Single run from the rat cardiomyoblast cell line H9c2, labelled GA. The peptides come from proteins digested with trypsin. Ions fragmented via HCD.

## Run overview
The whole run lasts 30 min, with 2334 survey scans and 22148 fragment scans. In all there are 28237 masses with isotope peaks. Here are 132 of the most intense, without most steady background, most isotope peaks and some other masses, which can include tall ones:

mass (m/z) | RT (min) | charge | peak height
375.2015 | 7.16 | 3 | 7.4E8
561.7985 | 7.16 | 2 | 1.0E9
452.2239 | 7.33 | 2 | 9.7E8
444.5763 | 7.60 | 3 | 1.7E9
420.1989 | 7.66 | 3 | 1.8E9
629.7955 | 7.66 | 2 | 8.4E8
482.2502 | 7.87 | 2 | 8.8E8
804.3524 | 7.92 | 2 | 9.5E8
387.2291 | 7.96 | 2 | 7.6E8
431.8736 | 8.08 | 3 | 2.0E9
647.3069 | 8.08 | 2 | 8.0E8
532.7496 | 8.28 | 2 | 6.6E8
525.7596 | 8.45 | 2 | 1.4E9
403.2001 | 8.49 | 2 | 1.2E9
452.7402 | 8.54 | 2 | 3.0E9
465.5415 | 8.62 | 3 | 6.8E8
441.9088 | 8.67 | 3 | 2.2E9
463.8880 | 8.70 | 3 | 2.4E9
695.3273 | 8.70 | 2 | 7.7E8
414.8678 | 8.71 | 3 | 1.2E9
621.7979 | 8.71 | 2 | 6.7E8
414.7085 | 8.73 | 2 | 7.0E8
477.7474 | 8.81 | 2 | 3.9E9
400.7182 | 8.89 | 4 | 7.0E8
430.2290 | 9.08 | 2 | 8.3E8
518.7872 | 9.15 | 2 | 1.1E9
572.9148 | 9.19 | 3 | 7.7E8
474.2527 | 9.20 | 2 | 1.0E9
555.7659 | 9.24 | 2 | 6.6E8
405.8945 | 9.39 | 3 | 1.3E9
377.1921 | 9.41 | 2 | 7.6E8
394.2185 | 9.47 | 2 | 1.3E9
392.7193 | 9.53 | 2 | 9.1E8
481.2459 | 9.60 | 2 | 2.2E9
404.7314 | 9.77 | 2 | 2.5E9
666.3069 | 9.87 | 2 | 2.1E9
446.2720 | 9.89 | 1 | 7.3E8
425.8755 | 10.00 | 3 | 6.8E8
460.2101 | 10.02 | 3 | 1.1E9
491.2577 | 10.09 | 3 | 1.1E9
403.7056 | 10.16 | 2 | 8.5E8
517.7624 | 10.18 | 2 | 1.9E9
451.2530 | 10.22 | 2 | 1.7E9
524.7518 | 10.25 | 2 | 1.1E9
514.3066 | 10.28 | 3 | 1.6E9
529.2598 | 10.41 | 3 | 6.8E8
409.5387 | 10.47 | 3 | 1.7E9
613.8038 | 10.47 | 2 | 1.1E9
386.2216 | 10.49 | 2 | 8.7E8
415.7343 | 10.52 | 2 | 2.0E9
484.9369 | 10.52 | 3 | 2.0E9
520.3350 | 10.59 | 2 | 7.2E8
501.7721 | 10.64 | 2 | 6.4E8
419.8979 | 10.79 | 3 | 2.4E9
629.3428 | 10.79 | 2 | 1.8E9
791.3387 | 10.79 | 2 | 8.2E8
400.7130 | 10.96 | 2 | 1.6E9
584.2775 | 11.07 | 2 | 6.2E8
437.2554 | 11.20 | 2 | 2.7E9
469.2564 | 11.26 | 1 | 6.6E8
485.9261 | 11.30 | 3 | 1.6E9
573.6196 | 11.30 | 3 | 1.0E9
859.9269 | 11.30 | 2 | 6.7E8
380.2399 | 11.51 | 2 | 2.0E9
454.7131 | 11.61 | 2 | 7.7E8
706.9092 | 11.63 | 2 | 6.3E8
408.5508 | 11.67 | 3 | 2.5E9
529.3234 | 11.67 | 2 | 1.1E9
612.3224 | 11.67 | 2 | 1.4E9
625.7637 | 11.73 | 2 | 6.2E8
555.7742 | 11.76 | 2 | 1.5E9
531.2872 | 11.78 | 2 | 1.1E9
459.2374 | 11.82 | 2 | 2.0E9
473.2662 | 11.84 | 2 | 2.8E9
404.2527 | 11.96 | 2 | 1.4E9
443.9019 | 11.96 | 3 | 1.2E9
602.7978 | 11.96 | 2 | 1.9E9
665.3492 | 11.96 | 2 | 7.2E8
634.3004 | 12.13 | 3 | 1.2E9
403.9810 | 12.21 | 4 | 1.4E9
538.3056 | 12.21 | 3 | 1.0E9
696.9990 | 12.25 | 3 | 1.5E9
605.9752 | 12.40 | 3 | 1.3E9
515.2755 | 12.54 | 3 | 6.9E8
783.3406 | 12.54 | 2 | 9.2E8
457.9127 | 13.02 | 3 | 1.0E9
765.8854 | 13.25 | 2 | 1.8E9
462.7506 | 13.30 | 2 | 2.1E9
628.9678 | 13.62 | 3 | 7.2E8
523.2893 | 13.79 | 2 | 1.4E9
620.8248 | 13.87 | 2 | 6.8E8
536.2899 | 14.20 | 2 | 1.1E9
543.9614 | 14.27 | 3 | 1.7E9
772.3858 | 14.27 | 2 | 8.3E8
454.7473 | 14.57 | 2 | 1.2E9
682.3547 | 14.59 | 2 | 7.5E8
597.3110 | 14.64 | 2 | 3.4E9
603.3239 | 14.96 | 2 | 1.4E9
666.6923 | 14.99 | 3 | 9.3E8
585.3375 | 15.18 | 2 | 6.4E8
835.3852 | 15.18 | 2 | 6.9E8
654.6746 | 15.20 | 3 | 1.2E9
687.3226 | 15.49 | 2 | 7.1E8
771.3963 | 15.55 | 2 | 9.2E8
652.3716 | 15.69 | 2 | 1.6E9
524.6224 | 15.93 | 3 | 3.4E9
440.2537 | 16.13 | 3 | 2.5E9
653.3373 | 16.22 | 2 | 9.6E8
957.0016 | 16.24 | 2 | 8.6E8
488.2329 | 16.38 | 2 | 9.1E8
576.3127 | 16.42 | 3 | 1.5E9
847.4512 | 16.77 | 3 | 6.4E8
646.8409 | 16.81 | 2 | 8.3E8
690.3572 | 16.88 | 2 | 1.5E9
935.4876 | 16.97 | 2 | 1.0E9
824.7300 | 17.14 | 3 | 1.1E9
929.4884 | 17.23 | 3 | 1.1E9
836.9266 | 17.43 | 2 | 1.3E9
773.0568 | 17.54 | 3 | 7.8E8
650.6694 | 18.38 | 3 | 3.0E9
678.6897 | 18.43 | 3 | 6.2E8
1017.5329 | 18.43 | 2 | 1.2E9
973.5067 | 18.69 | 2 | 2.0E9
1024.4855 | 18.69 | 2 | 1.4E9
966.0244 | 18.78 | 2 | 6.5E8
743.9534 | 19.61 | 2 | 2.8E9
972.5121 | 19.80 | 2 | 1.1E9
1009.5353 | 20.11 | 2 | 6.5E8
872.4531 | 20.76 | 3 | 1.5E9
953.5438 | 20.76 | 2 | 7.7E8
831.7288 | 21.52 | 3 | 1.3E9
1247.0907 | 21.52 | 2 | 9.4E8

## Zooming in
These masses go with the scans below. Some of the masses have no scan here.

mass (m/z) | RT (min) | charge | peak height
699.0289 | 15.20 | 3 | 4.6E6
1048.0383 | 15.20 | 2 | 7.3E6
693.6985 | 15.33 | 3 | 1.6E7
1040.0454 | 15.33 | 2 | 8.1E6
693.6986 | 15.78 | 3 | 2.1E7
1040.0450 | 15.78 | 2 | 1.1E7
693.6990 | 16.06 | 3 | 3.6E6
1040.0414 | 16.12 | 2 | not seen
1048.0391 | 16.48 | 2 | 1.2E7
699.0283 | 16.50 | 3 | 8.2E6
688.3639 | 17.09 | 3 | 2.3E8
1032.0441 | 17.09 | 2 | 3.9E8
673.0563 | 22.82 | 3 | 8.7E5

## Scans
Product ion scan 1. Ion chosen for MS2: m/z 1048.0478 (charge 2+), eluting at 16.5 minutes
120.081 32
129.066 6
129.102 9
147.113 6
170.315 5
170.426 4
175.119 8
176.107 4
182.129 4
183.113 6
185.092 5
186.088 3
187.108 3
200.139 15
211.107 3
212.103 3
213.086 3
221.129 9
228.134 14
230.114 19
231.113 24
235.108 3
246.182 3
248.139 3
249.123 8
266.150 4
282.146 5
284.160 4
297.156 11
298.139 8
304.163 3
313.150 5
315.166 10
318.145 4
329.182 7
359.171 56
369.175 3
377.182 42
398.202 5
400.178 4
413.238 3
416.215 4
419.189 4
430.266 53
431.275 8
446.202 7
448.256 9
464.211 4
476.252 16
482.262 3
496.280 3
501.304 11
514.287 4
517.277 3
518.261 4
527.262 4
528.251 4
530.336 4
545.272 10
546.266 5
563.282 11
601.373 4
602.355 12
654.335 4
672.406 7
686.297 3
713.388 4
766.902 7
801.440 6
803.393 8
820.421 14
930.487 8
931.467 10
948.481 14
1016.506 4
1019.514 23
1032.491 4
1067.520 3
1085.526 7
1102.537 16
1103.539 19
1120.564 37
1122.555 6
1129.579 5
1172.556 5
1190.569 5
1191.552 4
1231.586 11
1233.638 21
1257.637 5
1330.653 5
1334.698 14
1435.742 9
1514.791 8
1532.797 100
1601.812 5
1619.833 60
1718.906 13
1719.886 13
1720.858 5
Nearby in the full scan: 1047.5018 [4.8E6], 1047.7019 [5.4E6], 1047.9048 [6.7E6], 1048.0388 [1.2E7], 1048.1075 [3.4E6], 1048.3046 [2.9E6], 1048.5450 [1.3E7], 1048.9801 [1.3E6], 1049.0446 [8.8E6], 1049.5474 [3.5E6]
Top candidate: FTQVSPTTLTAQW[Dioxidation]TAPSVK (0.90)
Annotated peaks: immonium F 120.081, y1-H2O 129.102, y1 147.113, int. SP 185.092, int. VS 187.108, int. QV-CO 200.139, int. TQ-H2O 212.103, a2 221.129, int. QV 228.134, int. TQ 230.114, b2-H2O 231.113, y2 246.182, b2 249.123, int. VSP-H2O 266.150, int. VSP 284.160, int. QVS-H2O 297.156, int. QVS 315.166, int. TQV 329.182, b3-H2O 359.171, b3 377.182, y4-NH3 413.238, int. TQVS 416.215, y4 430.266, a4 448.256, b4 476.252, y5 501.304, int. PTTLT 514.287, b5-H2O 545.272, b5 563.282, y6 602.355, y14++ 766.902, y7-NH3 803.393, y7 820.421, y8 948.481, y9 1019.514, y10-NH3 1103.539, y10 1120.564, y11 1233.638, b12-H2O 1257.637, y12 1334.698, y13 1435.742, y14-H2O 1514.791, y14 1532.797, y15-H2O 1601.812, y15 1619.833, y16 1718.906

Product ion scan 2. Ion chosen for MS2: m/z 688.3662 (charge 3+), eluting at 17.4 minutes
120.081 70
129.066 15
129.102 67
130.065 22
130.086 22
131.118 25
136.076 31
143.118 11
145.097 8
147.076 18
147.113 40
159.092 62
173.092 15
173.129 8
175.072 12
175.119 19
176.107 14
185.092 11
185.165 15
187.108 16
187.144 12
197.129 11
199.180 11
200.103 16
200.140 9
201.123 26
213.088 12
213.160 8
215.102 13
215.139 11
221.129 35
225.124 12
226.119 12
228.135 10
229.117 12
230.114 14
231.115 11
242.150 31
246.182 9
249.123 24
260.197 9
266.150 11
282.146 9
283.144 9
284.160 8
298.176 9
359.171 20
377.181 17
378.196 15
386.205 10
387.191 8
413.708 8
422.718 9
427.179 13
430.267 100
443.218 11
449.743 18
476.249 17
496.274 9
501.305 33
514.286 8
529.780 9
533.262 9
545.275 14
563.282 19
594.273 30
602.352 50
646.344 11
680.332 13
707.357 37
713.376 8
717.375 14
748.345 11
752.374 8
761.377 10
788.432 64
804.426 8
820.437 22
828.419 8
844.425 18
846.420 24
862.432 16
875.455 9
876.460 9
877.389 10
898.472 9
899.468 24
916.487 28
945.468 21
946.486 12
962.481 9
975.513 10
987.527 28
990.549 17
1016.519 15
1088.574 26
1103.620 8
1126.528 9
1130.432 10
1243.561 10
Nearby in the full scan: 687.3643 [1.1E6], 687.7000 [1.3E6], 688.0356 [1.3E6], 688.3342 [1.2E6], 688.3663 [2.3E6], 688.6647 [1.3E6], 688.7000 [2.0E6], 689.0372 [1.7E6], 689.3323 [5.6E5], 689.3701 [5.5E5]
Compared with scan 1, the neutral mass is about 32.00 Da lighter. The peaks in common include that scan's b3, b4, b5, y1, y2, y4, y5 and y6. Shifted by that mass: scan 1's y7 to 788.432, y8 to 916.487, y9 to 987.527, y10 to 1088.574.
Top candidate: FTQVSPTTLTAQWTAPSVK (0.99)
Annotated peaks: immonium F 120.081, y1-H2O 129.102, y1-NH3 130.086, int. TA-CO 145.097, y1 147.113, immonium W 159.092, int. TA 173.092, int. SP 185.092, int. VS 187.108, int. TL-CO 187.144, int. TL-H2O 197.129, int. AQ 200.103, int. QV-CO 200.140, int. TL 215.139, a2 221.129, int. QV 228.135, int. TQ 230.114, b2-H2O 231.115, y5-H2O++ 242.150, y2 246.182, b2 249.123, int. VSP-H2O 266.150, int. VSP 284.160, b3-H2O 359.171, b3 377.181, y7-NH3++ 386.205, y4 430.267, y8-H2O++ 449.743, b4 476.249, y5 501.305, int. PTTLT 514.286, b5-H2O 545.275, b5 563.282, y6 602.352, b7 761.377, y7 788.432, b8-H2O 844.425, b8 862.432, y8-H2O 898.472, y8-NH3 899.468, y8 916.487, b9 975.513, y9 987.527, y10 1088.574

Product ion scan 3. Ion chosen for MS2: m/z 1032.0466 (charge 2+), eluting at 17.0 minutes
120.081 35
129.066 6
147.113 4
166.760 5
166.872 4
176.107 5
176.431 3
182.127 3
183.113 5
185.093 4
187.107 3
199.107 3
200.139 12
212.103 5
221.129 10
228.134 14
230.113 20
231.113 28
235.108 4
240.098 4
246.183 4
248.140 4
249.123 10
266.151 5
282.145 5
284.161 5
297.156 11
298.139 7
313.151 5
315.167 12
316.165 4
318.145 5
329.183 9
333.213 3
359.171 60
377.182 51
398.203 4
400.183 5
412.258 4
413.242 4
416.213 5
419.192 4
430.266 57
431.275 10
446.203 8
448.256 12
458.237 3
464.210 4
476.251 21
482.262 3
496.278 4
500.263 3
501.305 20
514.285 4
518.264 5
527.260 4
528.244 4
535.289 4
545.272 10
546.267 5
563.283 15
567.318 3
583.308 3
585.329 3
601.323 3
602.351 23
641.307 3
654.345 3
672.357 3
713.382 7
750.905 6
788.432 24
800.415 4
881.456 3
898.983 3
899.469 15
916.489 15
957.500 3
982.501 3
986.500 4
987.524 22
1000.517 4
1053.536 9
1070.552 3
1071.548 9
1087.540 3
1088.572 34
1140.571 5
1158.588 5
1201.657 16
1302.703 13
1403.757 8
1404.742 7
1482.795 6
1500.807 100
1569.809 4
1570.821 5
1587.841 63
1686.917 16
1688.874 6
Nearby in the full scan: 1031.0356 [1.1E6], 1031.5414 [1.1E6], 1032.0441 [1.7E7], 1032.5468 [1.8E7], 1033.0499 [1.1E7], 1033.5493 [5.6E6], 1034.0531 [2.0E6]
Same neutral mass as scan 2, at another charge and at about the same time. Recurring here: scan 2's y2, y4, y5, y6, y7, y8, y9 and y10.
Top candidate: FTQVSPTTLTAQWTAPSVK (0.99)
Annotated peaks: immonium F 120.081, y1 147.113, int. SP 185.093, int. VS 187.107, int. PT 199.107, int. QV-CO 200.139, int. TQ-H2O 212.103, a2 221.129, int. QV 228.134, int. TQ 230.113, b2-H2O 231.113, y2 246.183, b2 249.123, int. VSP-H2O 266.151, int. VSP 284.161, int. QVS-H2O 297.156, int. QVS 315.167, int. TQV 329.183, y3 333.213, b3-H2O 359.171, b3 377.182, y4-H2O 412.258, y4-NH3 413.242, int. TQVS 416.213, y4 430.266, a4 448.256, b4-H2O 458.237, b4 476.251, y5 501.305, int. PTTLT 514.285, a5 535.289, b5-H2O 545.272, b5 563.283, y6-NH3 585.329, y6 602.351, y14++ 750.905, y7 788.432, y17-H2O++ 898.983, y8-NH3 899.469, y8 916.489, b9-H2O 957.500, y9 987.524, y10-NH3 1071.548, y10 1088.572, y11 1201.657, y12 1302.703, y13 1403.757, y14-H2O 1482.795, y14 1500.807, y15-NH3 1570.821, y15 1587.841, y16 1686.917

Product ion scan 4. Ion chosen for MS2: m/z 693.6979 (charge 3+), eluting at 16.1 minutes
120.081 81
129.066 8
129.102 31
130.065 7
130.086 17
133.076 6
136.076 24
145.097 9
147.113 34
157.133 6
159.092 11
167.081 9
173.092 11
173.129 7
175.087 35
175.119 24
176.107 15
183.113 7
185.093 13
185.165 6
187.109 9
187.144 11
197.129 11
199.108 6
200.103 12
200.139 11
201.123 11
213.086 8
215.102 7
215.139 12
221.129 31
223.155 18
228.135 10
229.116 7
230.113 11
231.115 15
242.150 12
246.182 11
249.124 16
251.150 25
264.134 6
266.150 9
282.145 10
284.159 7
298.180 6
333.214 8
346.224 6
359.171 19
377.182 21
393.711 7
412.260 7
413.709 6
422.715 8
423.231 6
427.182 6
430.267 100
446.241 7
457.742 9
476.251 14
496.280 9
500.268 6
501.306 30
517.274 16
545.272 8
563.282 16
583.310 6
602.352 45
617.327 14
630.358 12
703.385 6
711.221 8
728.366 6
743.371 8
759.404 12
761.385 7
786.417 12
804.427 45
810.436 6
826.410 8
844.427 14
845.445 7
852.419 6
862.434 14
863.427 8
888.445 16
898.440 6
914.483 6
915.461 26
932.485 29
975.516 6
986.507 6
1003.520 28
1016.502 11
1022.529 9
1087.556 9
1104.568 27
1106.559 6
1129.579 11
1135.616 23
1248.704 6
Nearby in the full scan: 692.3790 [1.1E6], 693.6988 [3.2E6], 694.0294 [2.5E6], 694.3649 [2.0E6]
Against scan 3, this peptide measures about 15.99 Da heavier. Recurring here: that scan's b4, b5, y1, y2, y3, y4, y5 and y6. Shifted by that mass: that scan's y7 to 804.427, y8 to 932.485, y9 to 1003.520, y10 to 1104.568.
Top candidate: FTQVSPTTLTAQW[Oxidation]TAPSVK (0.90)
Annotated peaks: immonium F 120.081, y1-H2O 129.102, y1-NH3 130.086, int. TA-CO 145.097, y1 147.113, immonium W 159.092, int. SP-H2O 167.081, int. TA 173.092, int. SP 185.093, int. VS 187.109, int. TL-CO 187.144, int. TL-H2O 197.129, int. PT 199.108, int. AQ 200.103, int. QV-CO 200.139, int. TL 215.139, a2 221.129, int. QV 228.135, int. TQ 230.113, b2-H2O 231.115, y5-H2O++ 242.150, y2 246.182, b2 249.124, int. VSP-H2O 266.150, int. VSP 284.159, y3 333.214, b3-H2O 359.171, b3 377.182, y7-H2O++ 393.711, y4-H2O 412.260, y4 430.267, y8-H2O++ 457.742, b4 476.251, y5 501.306, b5-H2O 545.272, b5 563.282, y6 602.352, b7-H2O 743.371, b7 761.385, y7-H2O 786.417, y7 804.427, b8-H2O 844.427, b8 862.434, y8-H2O 914.483, y8-NH3 915.461, y8 932.485, b9 975.516, y9 1003.520, y10 1104.568

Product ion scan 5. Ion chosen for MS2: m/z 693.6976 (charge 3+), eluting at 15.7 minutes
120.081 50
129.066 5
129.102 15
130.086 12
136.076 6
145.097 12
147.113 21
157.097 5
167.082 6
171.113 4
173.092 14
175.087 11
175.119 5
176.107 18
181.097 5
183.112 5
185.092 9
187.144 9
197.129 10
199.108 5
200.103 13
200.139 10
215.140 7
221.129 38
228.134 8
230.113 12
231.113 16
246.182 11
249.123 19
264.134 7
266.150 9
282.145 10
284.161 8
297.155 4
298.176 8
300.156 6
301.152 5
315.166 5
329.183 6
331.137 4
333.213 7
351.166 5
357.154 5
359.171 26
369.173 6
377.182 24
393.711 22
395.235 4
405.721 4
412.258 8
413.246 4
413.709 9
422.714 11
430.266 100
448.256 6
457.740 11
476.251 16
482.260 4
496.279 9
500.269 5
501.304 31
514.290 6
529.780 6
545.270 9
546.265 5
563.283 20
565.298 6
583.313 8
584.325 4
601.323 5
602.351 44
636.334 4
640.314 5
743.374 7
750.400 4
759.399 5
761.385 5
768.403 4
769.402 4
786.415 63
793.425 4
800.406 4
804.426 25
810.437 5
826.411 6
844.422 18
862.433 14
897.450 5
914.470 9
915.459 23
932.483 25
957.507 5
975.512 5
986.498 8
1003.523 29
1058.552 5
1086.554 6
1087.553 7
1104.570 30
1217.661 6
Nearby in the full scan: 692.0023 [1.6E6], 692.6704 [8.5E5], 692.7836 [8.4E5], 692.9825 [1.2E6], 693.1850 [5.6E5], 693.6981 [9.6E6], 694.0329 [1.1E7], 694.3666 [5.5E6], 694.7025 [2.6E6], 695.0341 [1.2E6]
The same precursor as scan 4 and at about the same time. Shared peaks include scan 4's y3, y4, y5, y6, y7, y8, y9 and y10.
Top candidate: FTQVSPTTLTAQW[Oxidation]TAPSVK (0.90)
Annotated peaks: immonium F 120.081, y1-H2O 129.102, y1-NH3 130.086, int. TA-CO 145.097, y1 147.113, int. SP-CO 157.097, int. SP-H2O 167.082, int. PT-CO 171.113, int. TA 173.092, int. PT-H2O 181.097, int. SP 185.092, int. TL-CO 187.144, int. TL-H2O 197.129, int. PT 199.108, int. AQ 200.103, int. QV-CO 200.139, int. TL 215.140, a2 221.129, int. QV 228.134, int. TQ 230.113, b2-H2O 231.113, y2 246.182, b2 249.123, int. VSP-H2O 266.150, int. PTT-H2O 282.145, int. VSP 284.161, int. QVS-H2O 297.155, int. PTT 300.156, int. TAQ 301.152, int. QVS 315.166, int. TQV 329.183, y3 333.213, b3-H2O 359.171, b3 377.182, y7-H2O++ 393.711, y4-H2O 412.258, y4 430.266, a4 448.256, y8-H2O++ 457.740, b4 476.251, y5 501.304, int. PTTLT 514.290, b5-H2O 545.270, b5 563.283, y6 602.351, b7-H2O 743.374, b7 761.385, y7-H2O 786.415, y7 804.426, b8-H2O 844.422, b8 862.433, y8-H2O 914.470, y8-NH3 915.459, y8 932.483, b9-H2O 957.507, b9 975.512, y9-NH3 986.498, y9 1003.523, b10-H2O 1058.552, y10-H2O 1086.554, y10-NH3 1087.553, y10 1104.570, y11 1217.661

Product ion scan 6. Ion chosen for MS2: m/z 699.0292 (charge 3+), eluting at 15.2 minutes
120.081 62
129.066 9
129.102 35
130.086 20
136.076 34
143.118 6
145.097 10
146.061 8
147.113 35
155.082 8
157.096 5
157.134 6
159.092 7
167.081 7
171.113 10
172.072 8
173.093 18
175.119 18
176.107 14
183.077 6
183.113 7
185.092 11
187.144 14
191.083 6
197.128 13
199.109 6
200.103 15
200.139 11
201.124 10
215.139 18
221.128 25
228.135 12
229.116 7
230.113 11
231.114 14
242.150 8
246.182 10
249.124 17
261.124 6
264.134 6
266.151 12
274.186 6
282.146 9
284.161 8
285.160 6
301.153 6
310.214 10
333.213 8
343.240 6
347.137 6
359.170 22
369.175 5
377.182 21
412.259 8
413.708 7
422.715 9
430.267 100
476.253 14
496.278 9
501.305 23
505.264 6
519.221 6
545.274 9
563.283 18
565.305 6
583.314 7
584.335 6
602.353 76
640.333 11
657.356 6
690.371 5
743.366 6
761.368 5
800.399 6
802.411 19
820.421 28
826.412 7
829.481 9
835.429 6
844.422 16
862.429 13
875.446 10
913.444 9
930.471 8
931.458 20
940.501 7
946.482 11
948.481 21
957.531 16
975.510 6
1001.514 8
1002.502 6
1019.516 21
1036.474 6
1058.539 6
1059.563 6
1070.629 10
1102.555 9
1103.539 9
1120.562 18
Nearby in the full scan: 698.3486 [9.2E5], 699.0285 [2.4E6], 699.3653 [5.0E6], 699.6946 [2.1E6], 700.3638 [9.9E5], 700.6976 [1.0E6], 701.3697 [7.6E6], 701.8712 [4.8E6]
The same neutral mass as scan 1, in a different charge state. The peaks in common include scan 1's y2, y4, y5, y6, y7, y8, y9 and y10.
Top candidate: FTQVSPTTLTAQW[Dioxidation]TAPSVK (0.90)
Annotated peaks: immonium F 120.081, y1-H2O 129.102, y1-NH3 130.086, int. TA-CO 145.097, y1 147.113, int. TA-H2O 155.082, int. SP-CO 157.096, immonium W 159.092, int. SP-H2O 167.081, int. PT-CO 171.113, int. TA 173.093, int. SP 185.092, int. TL-CO 187.144, int. TL-H2O 197.128, int. PT 199.109, int. AQ 200.103, int. QV-CO 200.139, int. TL 215.139, a2 221.128, int. QV 228.135, int. TQ 230.113, b2-H2O 231.114, y5-H2O++ 242.150, y2 246.182, b2 249.124, int. VSP-H2O 266.151, int. VSP 284.161, int. TAQ 301.153, y3 333.213, int. QW[Dioxidation] 347.137, b3-H2O 359.170, b3 377.182, y4-H2O 412.259, y4 430.267, b4 476.253, y5 501.305, int. TAQW[Dioxidation] 519.221, b5-H2O 545.274, b5 563.283, y6-H2O 584.335, y6 602.353, b7-H2O 743.366, y7-H2O 802.411, y7 820.421, b8-H2O 844.422, b8 862.429, y8-H2O 930.471, y8-NH3 931.458, y8 948.481, b9 975.510, y9-H2O 1001.514, y9 1019.516, y10-H2O 1102.555, y10-NH3 1103.539, y10 1120.562

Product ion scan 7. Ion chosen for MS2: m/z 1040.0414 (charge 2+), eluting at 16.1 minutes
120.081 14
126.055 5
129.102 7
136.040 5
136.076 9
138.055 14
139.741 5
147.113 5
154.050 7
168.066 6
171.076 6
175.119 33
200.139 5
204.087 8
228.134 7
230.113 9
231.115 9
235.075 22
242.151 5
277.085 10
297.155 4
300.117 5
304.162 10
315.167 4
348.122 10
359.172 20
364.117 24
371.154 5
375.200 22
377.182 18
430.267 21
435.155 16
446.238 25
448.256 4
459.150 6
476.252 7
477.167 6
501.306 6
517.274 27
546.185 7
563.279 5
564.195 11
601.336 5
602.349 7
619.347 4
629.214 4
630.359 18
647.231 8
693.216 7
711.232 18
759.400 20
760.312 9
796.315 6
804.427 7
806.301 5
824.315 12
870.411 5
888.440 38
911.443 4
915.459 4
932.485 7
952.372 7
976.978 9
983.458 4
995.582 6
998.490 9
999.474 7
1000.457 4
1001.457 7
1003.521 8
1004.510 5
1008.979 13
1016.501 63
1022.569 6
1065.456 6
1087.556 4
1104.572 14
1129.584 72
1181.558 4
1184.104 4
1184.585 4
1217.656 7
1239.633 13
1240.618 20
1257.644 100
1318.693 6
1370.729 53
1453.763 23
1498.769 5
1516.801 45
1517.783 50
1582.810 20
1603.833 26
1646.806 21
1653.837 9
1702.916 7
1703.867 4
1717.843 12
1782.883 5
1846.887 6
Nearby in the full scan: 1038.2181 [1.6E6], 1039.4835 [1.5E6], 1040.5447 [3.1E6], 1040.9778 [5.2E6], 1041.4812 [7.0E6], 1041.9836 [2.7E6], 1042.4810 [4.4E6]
Same neutral mass as scan 5, in a different charge state and at about the same time. Shared peaks include scan 5's y4, y5, y6, y7, y8, y9, y10 and y11.
Top candidate: FTQVSPTTLTAQW[Oxidation]TAPSVK (0.90)
Annotated peaks: immonium F 120.081, y1-H2O 129.102, y1 147.113, b2-H2O 231.115, int. QVS-H2O 297.155, int. QVS 315.167, b3-H2O 359.172, b3 377.182, y4 430.267, a4 448.256, b4 476.252, y5 501.306, b5 563.279, y6 602.349, y7 804.427, y8-NH3 915.459, y8 932.485, y9 1003.521, y10 1104.572, b11-H2O 1129.584, y11 1217.656, b12-H2O 1257.644, y12 1318.693, y14 1516.801, y15 1603.833, y16 1702.916

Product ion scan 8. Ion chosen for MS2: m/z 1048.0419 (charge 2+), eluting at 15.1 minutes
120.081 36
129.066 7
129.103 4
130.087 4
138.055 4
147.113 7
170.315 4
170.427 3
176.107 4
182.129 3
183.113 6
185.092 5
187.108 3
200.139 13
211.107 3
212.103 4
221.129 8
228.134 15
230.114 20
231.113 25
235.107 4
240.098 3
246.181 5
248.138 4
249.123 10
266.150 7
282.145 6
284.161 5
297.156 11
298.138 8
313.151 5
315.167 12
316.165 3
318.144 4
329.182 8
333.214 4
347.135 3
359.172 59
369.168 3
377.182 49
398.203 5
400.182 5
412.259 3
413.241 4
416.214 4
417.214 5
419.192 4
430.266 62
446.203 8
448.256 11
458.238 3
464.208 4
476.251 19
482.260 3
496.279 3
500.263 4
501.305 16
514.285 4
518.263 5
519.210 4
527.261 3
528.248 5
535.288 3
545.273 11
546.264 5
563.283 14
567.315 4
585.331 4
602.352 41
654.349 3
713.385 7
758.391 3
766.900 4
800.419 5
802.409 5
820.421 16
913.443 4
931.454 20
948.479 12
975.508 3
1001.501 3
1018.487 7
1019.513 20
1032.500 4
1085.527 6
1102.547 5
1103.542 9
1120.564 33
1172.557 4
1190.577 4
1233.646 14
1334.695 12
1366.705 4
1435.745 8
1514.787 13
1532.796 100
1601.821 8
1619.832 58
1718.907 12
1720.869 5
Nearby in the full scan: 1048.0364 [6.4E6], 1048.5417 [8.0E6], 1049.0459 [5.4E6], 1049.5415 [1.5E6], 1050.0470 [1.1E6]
Same neutral mass as scan 6, in a different charge state and at about the same time. The peaks in common include scan 6's y3, y4, y5, y6, y7, y8, y9 and y10.
Top candidate: FTQVSPTTLTAQW[Dioxidation]TAPSVK (0.90)
Annotated peaks: immonium F 120.081, y1-H2O 129.103, y1-NH3 130.087, y1 147.113, int. SP 185.092, int. VS 187.108, int. QV-CO 200.139, int. TQ-H2O 212.103, a2 221.129, int. QV 228.134, int. TQ 230.114, b2-H2O 231.113, y2 246.181, b2 249.123, int. VSP-H2O 266.150, int. VSP 284.161, int. QVS-H2O 297.156, int. QVS 315.167, int. TQV 329.182, y3 333.214, int. QW[Dioxidation] 347.135, b3-H2O 359.172, b3 377.182, y4-H2O 412.259, y4-NH3 413.241, int. TQVS 416.214, y4 430.266, a4 448.256, b4-H2O 458.238, b4 476.251, y5 501.305, int. PTTLT 514.285, a5 535.288, b5-H2O 545.273, b5 563.283, y6-NH3 585.331, y6 602.352, y14-NH3++ 758.391, y14++ 766.900, y7-H2O 802.409, y7 820.421, y8-NH3 931.454, y8 948.479, b9 975.508, y9-H2O 1001.501, y9 1019.513, y10-H2O 1102.547, y10-NH3 1103.542, y10 1120.564, y11 1233.646, y12 1334.695, y13 1435.745, y14-H2O 1514.787, y14 1532.796, y15-H2O 1601.821, y15 1619.832, y16 1718.907

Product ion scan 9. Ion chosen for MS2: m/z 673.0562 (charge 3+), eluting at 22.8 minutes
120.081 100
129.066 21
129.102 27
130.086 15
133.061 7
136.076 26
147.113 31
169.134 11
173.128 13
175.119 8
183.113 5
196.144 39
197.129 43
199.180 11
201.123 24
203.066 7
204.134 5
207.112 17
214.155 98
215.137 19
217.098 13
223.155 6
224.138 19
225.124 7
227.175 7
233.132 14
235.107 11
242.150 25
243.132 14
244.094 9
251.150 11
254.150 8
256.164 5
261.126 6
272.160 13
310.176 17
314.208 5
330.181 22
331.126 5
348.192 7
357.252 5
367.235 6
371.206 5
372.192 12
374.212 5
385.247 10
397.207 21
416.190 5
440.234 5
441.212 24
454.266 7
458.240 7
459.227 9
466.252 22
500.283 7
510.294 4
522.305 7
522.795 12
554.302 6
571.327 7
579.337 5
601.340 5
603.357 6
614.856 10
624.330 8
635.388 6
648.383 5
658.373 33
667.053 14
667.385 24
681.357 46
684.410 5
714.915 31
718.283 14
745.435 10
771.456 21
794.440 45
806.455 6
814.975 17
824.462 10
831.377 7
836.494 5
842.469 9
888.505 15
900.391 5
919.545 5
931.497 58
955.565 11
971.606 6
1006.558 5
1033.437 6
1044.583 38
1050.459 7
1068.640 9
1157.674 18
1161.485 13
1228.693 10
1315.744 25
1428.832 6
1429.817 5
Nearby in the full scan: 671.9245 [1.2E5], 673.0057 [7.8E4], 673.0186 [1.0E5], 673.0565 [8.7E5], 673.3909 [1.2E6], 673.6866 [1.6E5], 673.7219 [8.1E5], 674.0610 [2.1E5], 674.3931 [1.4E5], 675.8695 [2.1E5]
Top candidate: QIFSLLSAILHLGNISYK (0.99)
Annotated peaks: immonium F 120.081, y1-H2O 129.102, y1-NH3 130.086, immonium Y 136.076, y1 147.113, int. SL-CO 173.128, int. SL-H2O 183.113, int. LL-CO 199.180, int. SL 201.123, int. FS-CO 207.112, a2 214.155, int. FS-H2O 217.098, int. LH-CO 223.155, b2-H2O 224.138, b2-NH3 225.124, int. LL 227.175, int. FS 235.107, b2 242.150, int. LH 251.150, int. LSA-H2O 254.150, int. LSA 272.160, y2 310.176, int. SLL 314.208, int. IFS-H2O 330.181, int. IFS 348.192, b3-H2O 371.206, b3-NH3 372.192, int. LLSA 385.247, y3 397.207, b4-H2O 458.240, b4-NH3 459.227, y8++ 466.252, y4 510.294, y9++ 522.795, b5-H2O 571.327, y10++ 579.337, b11-H2O++ 603.357, y11++ 614.856, y5 624.330, y12++ 658.373, p-H2O+++ 667.053, p-NH3+++ 667.385, y6 681.357, b6-H2O 684.410, y13++ 714.915, b14-H2O++ 745.435, y14++ 771.456, y7 794.440, y15-NH3++ 806.455, y15++ 814.975, b8-H2O 842.469, y16++ 888.505, y8 931.497, b9-H2O 955.565, y9 1044.583, b10-H2O 1068.640, y10 1157.674, y11 1228.693, y12 1315.744, y13 1428.832

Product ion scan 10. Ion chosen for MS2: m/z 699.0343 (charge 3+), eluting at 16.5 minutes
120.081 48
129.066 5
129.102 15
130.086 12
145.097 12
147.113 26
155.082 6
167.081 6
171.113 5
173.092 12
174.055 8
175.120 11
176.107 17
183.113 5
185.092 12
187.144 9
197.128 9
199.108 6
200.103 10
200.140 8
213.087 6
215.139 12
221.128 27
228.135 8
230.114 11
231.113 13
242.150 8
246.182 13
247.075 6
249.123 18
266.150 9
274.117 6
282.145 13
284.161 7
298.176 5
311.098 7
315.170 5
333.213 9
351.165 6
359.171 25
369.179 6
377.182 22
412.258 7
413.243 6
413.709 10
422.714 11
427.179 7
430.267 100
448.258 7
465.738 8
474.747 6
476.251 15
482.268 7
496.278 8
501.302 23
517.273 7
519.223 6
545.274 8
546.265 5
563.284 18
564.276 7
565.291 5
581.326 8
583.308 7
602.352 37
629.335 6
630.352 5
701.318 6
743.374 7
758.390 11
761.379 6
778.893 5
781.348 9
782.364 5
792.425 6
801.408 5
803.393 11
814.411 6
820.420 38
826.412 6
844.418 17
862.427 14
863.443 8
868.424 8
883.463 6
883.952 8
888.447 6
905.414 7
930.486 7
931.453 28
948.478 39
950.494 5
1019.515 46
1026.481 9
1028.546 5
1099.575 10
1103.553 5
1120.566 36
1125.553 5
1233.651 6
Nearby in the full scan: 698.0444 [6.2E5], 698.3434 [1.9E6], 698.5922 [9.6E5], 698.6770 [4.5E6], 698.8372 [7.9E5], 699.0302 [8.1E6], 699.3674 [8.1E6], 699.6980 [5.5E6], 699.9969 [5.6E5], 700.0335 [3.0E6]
The same neutral mass as scan 1, at another charge and at about the same time. Recurring here: that scan's y4, y5, y6, y7, y8, y9, y10 and y11.
Top candidate: FTQVSPTTLTAQW[Dioxidation]TAPSVK (0.90)
Annotated peaks: immonium F 120.081, y1-H2O 129.102, y1-NH3 130.086, int. TA-CO 145.097, y1 147.113, int. TA-H2O 155.082, int. SP-H2O 167.081, int. PT-CO 171.113, int. TA 173.092, int. SP 185.092, int. TL-CO 187.144, int. TL-H2O 197.128, int. PT 199.108, int. AQ 200.103, int. QV-CO 200.140, int. TL 215.139, a2 221.128, int. QV 228.135, int. TQ 230.114, b2-H2O 231.113, y5-H2O++ 242.150, y2 246.182, b2 249.123, int. VSP-H2O 266.150, int. VSP 284.161, y3 333.213, b3-H2O 359.171, b3 377.182, y4-H2O 412.258, y4-NH3 413.243, y4 430.267, a4 448.258, y8-H2O++ 465.738, y8++ 474.747, b4 476.251, y5 501.302, int. TAQW[Dioxidation] 519.223, b5-H2O 545.274, b5 563.284, y6 602.352, b7-H2O 743.374, y14-NH3++ 758.390, b7 761.379, y15-H2O++ 801.408, y7-NH3 803.393, y7 820.420, b8-H2O 844.418, b8 862.427, y8-NH3 931.453, y8 948.478, y9 1019.515, y10 1120.566, y11 1233.651

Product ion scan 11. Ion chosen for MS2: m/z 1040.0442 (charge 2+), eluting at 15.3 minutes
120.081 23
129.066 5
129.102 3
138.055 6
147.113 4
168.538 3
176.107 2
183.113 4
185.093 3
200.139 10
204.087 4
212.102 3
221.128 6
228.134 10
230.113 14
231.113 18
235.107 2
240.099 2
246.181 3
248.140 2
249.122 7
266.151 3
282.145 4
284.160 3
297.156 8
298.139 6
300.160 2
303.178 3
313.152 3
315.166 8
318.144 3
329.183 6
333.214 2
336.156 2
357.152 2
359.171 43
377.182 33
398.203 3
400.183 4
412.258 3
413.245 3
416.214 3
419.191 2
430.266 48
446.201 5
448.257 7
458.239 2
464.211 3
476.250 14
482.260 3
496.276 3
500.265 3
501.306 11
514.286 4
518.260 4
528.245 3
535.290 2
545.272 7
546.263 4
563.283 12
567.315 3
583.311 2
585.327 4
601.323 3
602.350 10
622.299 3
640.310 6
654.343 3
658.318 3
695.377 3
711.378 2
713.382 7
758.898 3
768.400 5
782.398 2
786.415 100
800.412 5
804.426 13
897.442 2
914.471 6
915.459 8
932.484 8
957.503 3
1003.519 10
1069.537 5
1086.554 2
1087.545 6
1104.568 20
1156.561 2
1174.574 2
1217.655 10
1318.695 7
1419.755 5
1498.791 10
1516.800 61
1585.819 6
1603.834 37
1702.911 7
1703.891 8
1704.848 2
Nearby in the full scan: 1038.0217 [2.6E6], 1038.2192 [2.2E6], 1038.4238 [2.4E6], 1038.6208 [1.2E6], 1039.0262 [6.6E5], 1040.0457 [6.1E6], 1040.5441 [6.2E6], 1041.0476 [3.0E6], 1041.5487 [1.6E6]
Same neutral mass as scan 4, at another charge. Recurring here: that scan's y3, y4, y5, y6, y7, y8, y9 and y10.
Top candidate: FTQVSPTTLTAQW[Oxidation]TAPSVK (0.90)
Annotated peaks: immonium F 120.081, y1-H2O 129.102, y1 147.113, int. SP 185.093, int. QV-CO 200.139, int. TQ-H2O 212.102, a2 221.128, int. QV 228.134, int. TQ 230.113, b2-H2O 231.113, y2 246.181, b2 249.122, int. VSP-H2O 266.151, int. VSP 284.160, int. QVS-H2O 297.156, int. QVS 315.166, int. TQV 329.183, y3 333.214, b3-H2O 359.171, b3 377.182, y4-H2O 412.258, int. TQVS 416.214, y4 430.266, a4 448.257, b4-H2O 458.239, b4 476.250, y5 501.306, int. PTTLT 514.286, a5 535.290, b5-H2O 545.272, b5 563.283, y6-NH3 585.327, y6 602.350, y14++ 758.898, y7-H2O 786.415, y7 804.426, y8-H2O 914.471, y8-NH3 915.459, y8 932.484, b9-H2O 957.503, y9 1003.519, y10-H2O 1086.554, y10-NH3 1087.545, y10 1104.568, y11 1217.655, y12 1318.695, y13 1419.755, y14-H2O 1498.791, y14 1516.800, y15-H2O 1585.819, y15 1603.834, y16 1702.911

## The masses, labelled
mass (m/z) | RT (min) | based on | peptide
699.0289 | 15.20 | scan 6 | FTQVSPTTLTAQW[Dioxidation]TAPSVK
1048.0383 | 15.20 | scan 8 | FTQVSPTTLTAQW[Dioxidation]TAPSVK
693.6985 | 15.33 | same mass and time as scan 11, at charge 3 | FTQVSPTTLTAQW[Oxidation]TAPSVK
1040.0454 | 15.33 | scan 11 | FTQVSPTTLTAQW[Oxidation]TAPSVK
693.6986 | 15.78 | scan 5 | FTQVSPTTLTAQW[Oxidation]TAPSVK
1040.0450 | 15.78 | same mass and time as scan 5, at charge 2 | FTQVSPTTLTAQW[Oxidation]TAPSVK
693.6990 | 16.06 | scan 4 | FTQVSPTTLTAQW[Oxidation]TAPSVK
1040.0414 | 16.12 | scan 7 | FTQVSPTTLTAQW[Oxidation]TAPSVK
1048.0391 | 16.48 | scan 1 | FTQVSPTTLTAQW[Dioxidation]TAPSVK
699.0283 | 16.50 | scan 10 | FTQVSPTTLTAQW[Dioxidation]TAPSVK
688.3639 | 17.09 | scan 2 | FTQVSPTTLTAQWTAPSVK
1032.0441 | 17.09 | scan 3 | FTQVSPTTLTAQWTAPSVK
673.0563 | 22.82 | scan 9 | QIFSLLSAILHLGNISYK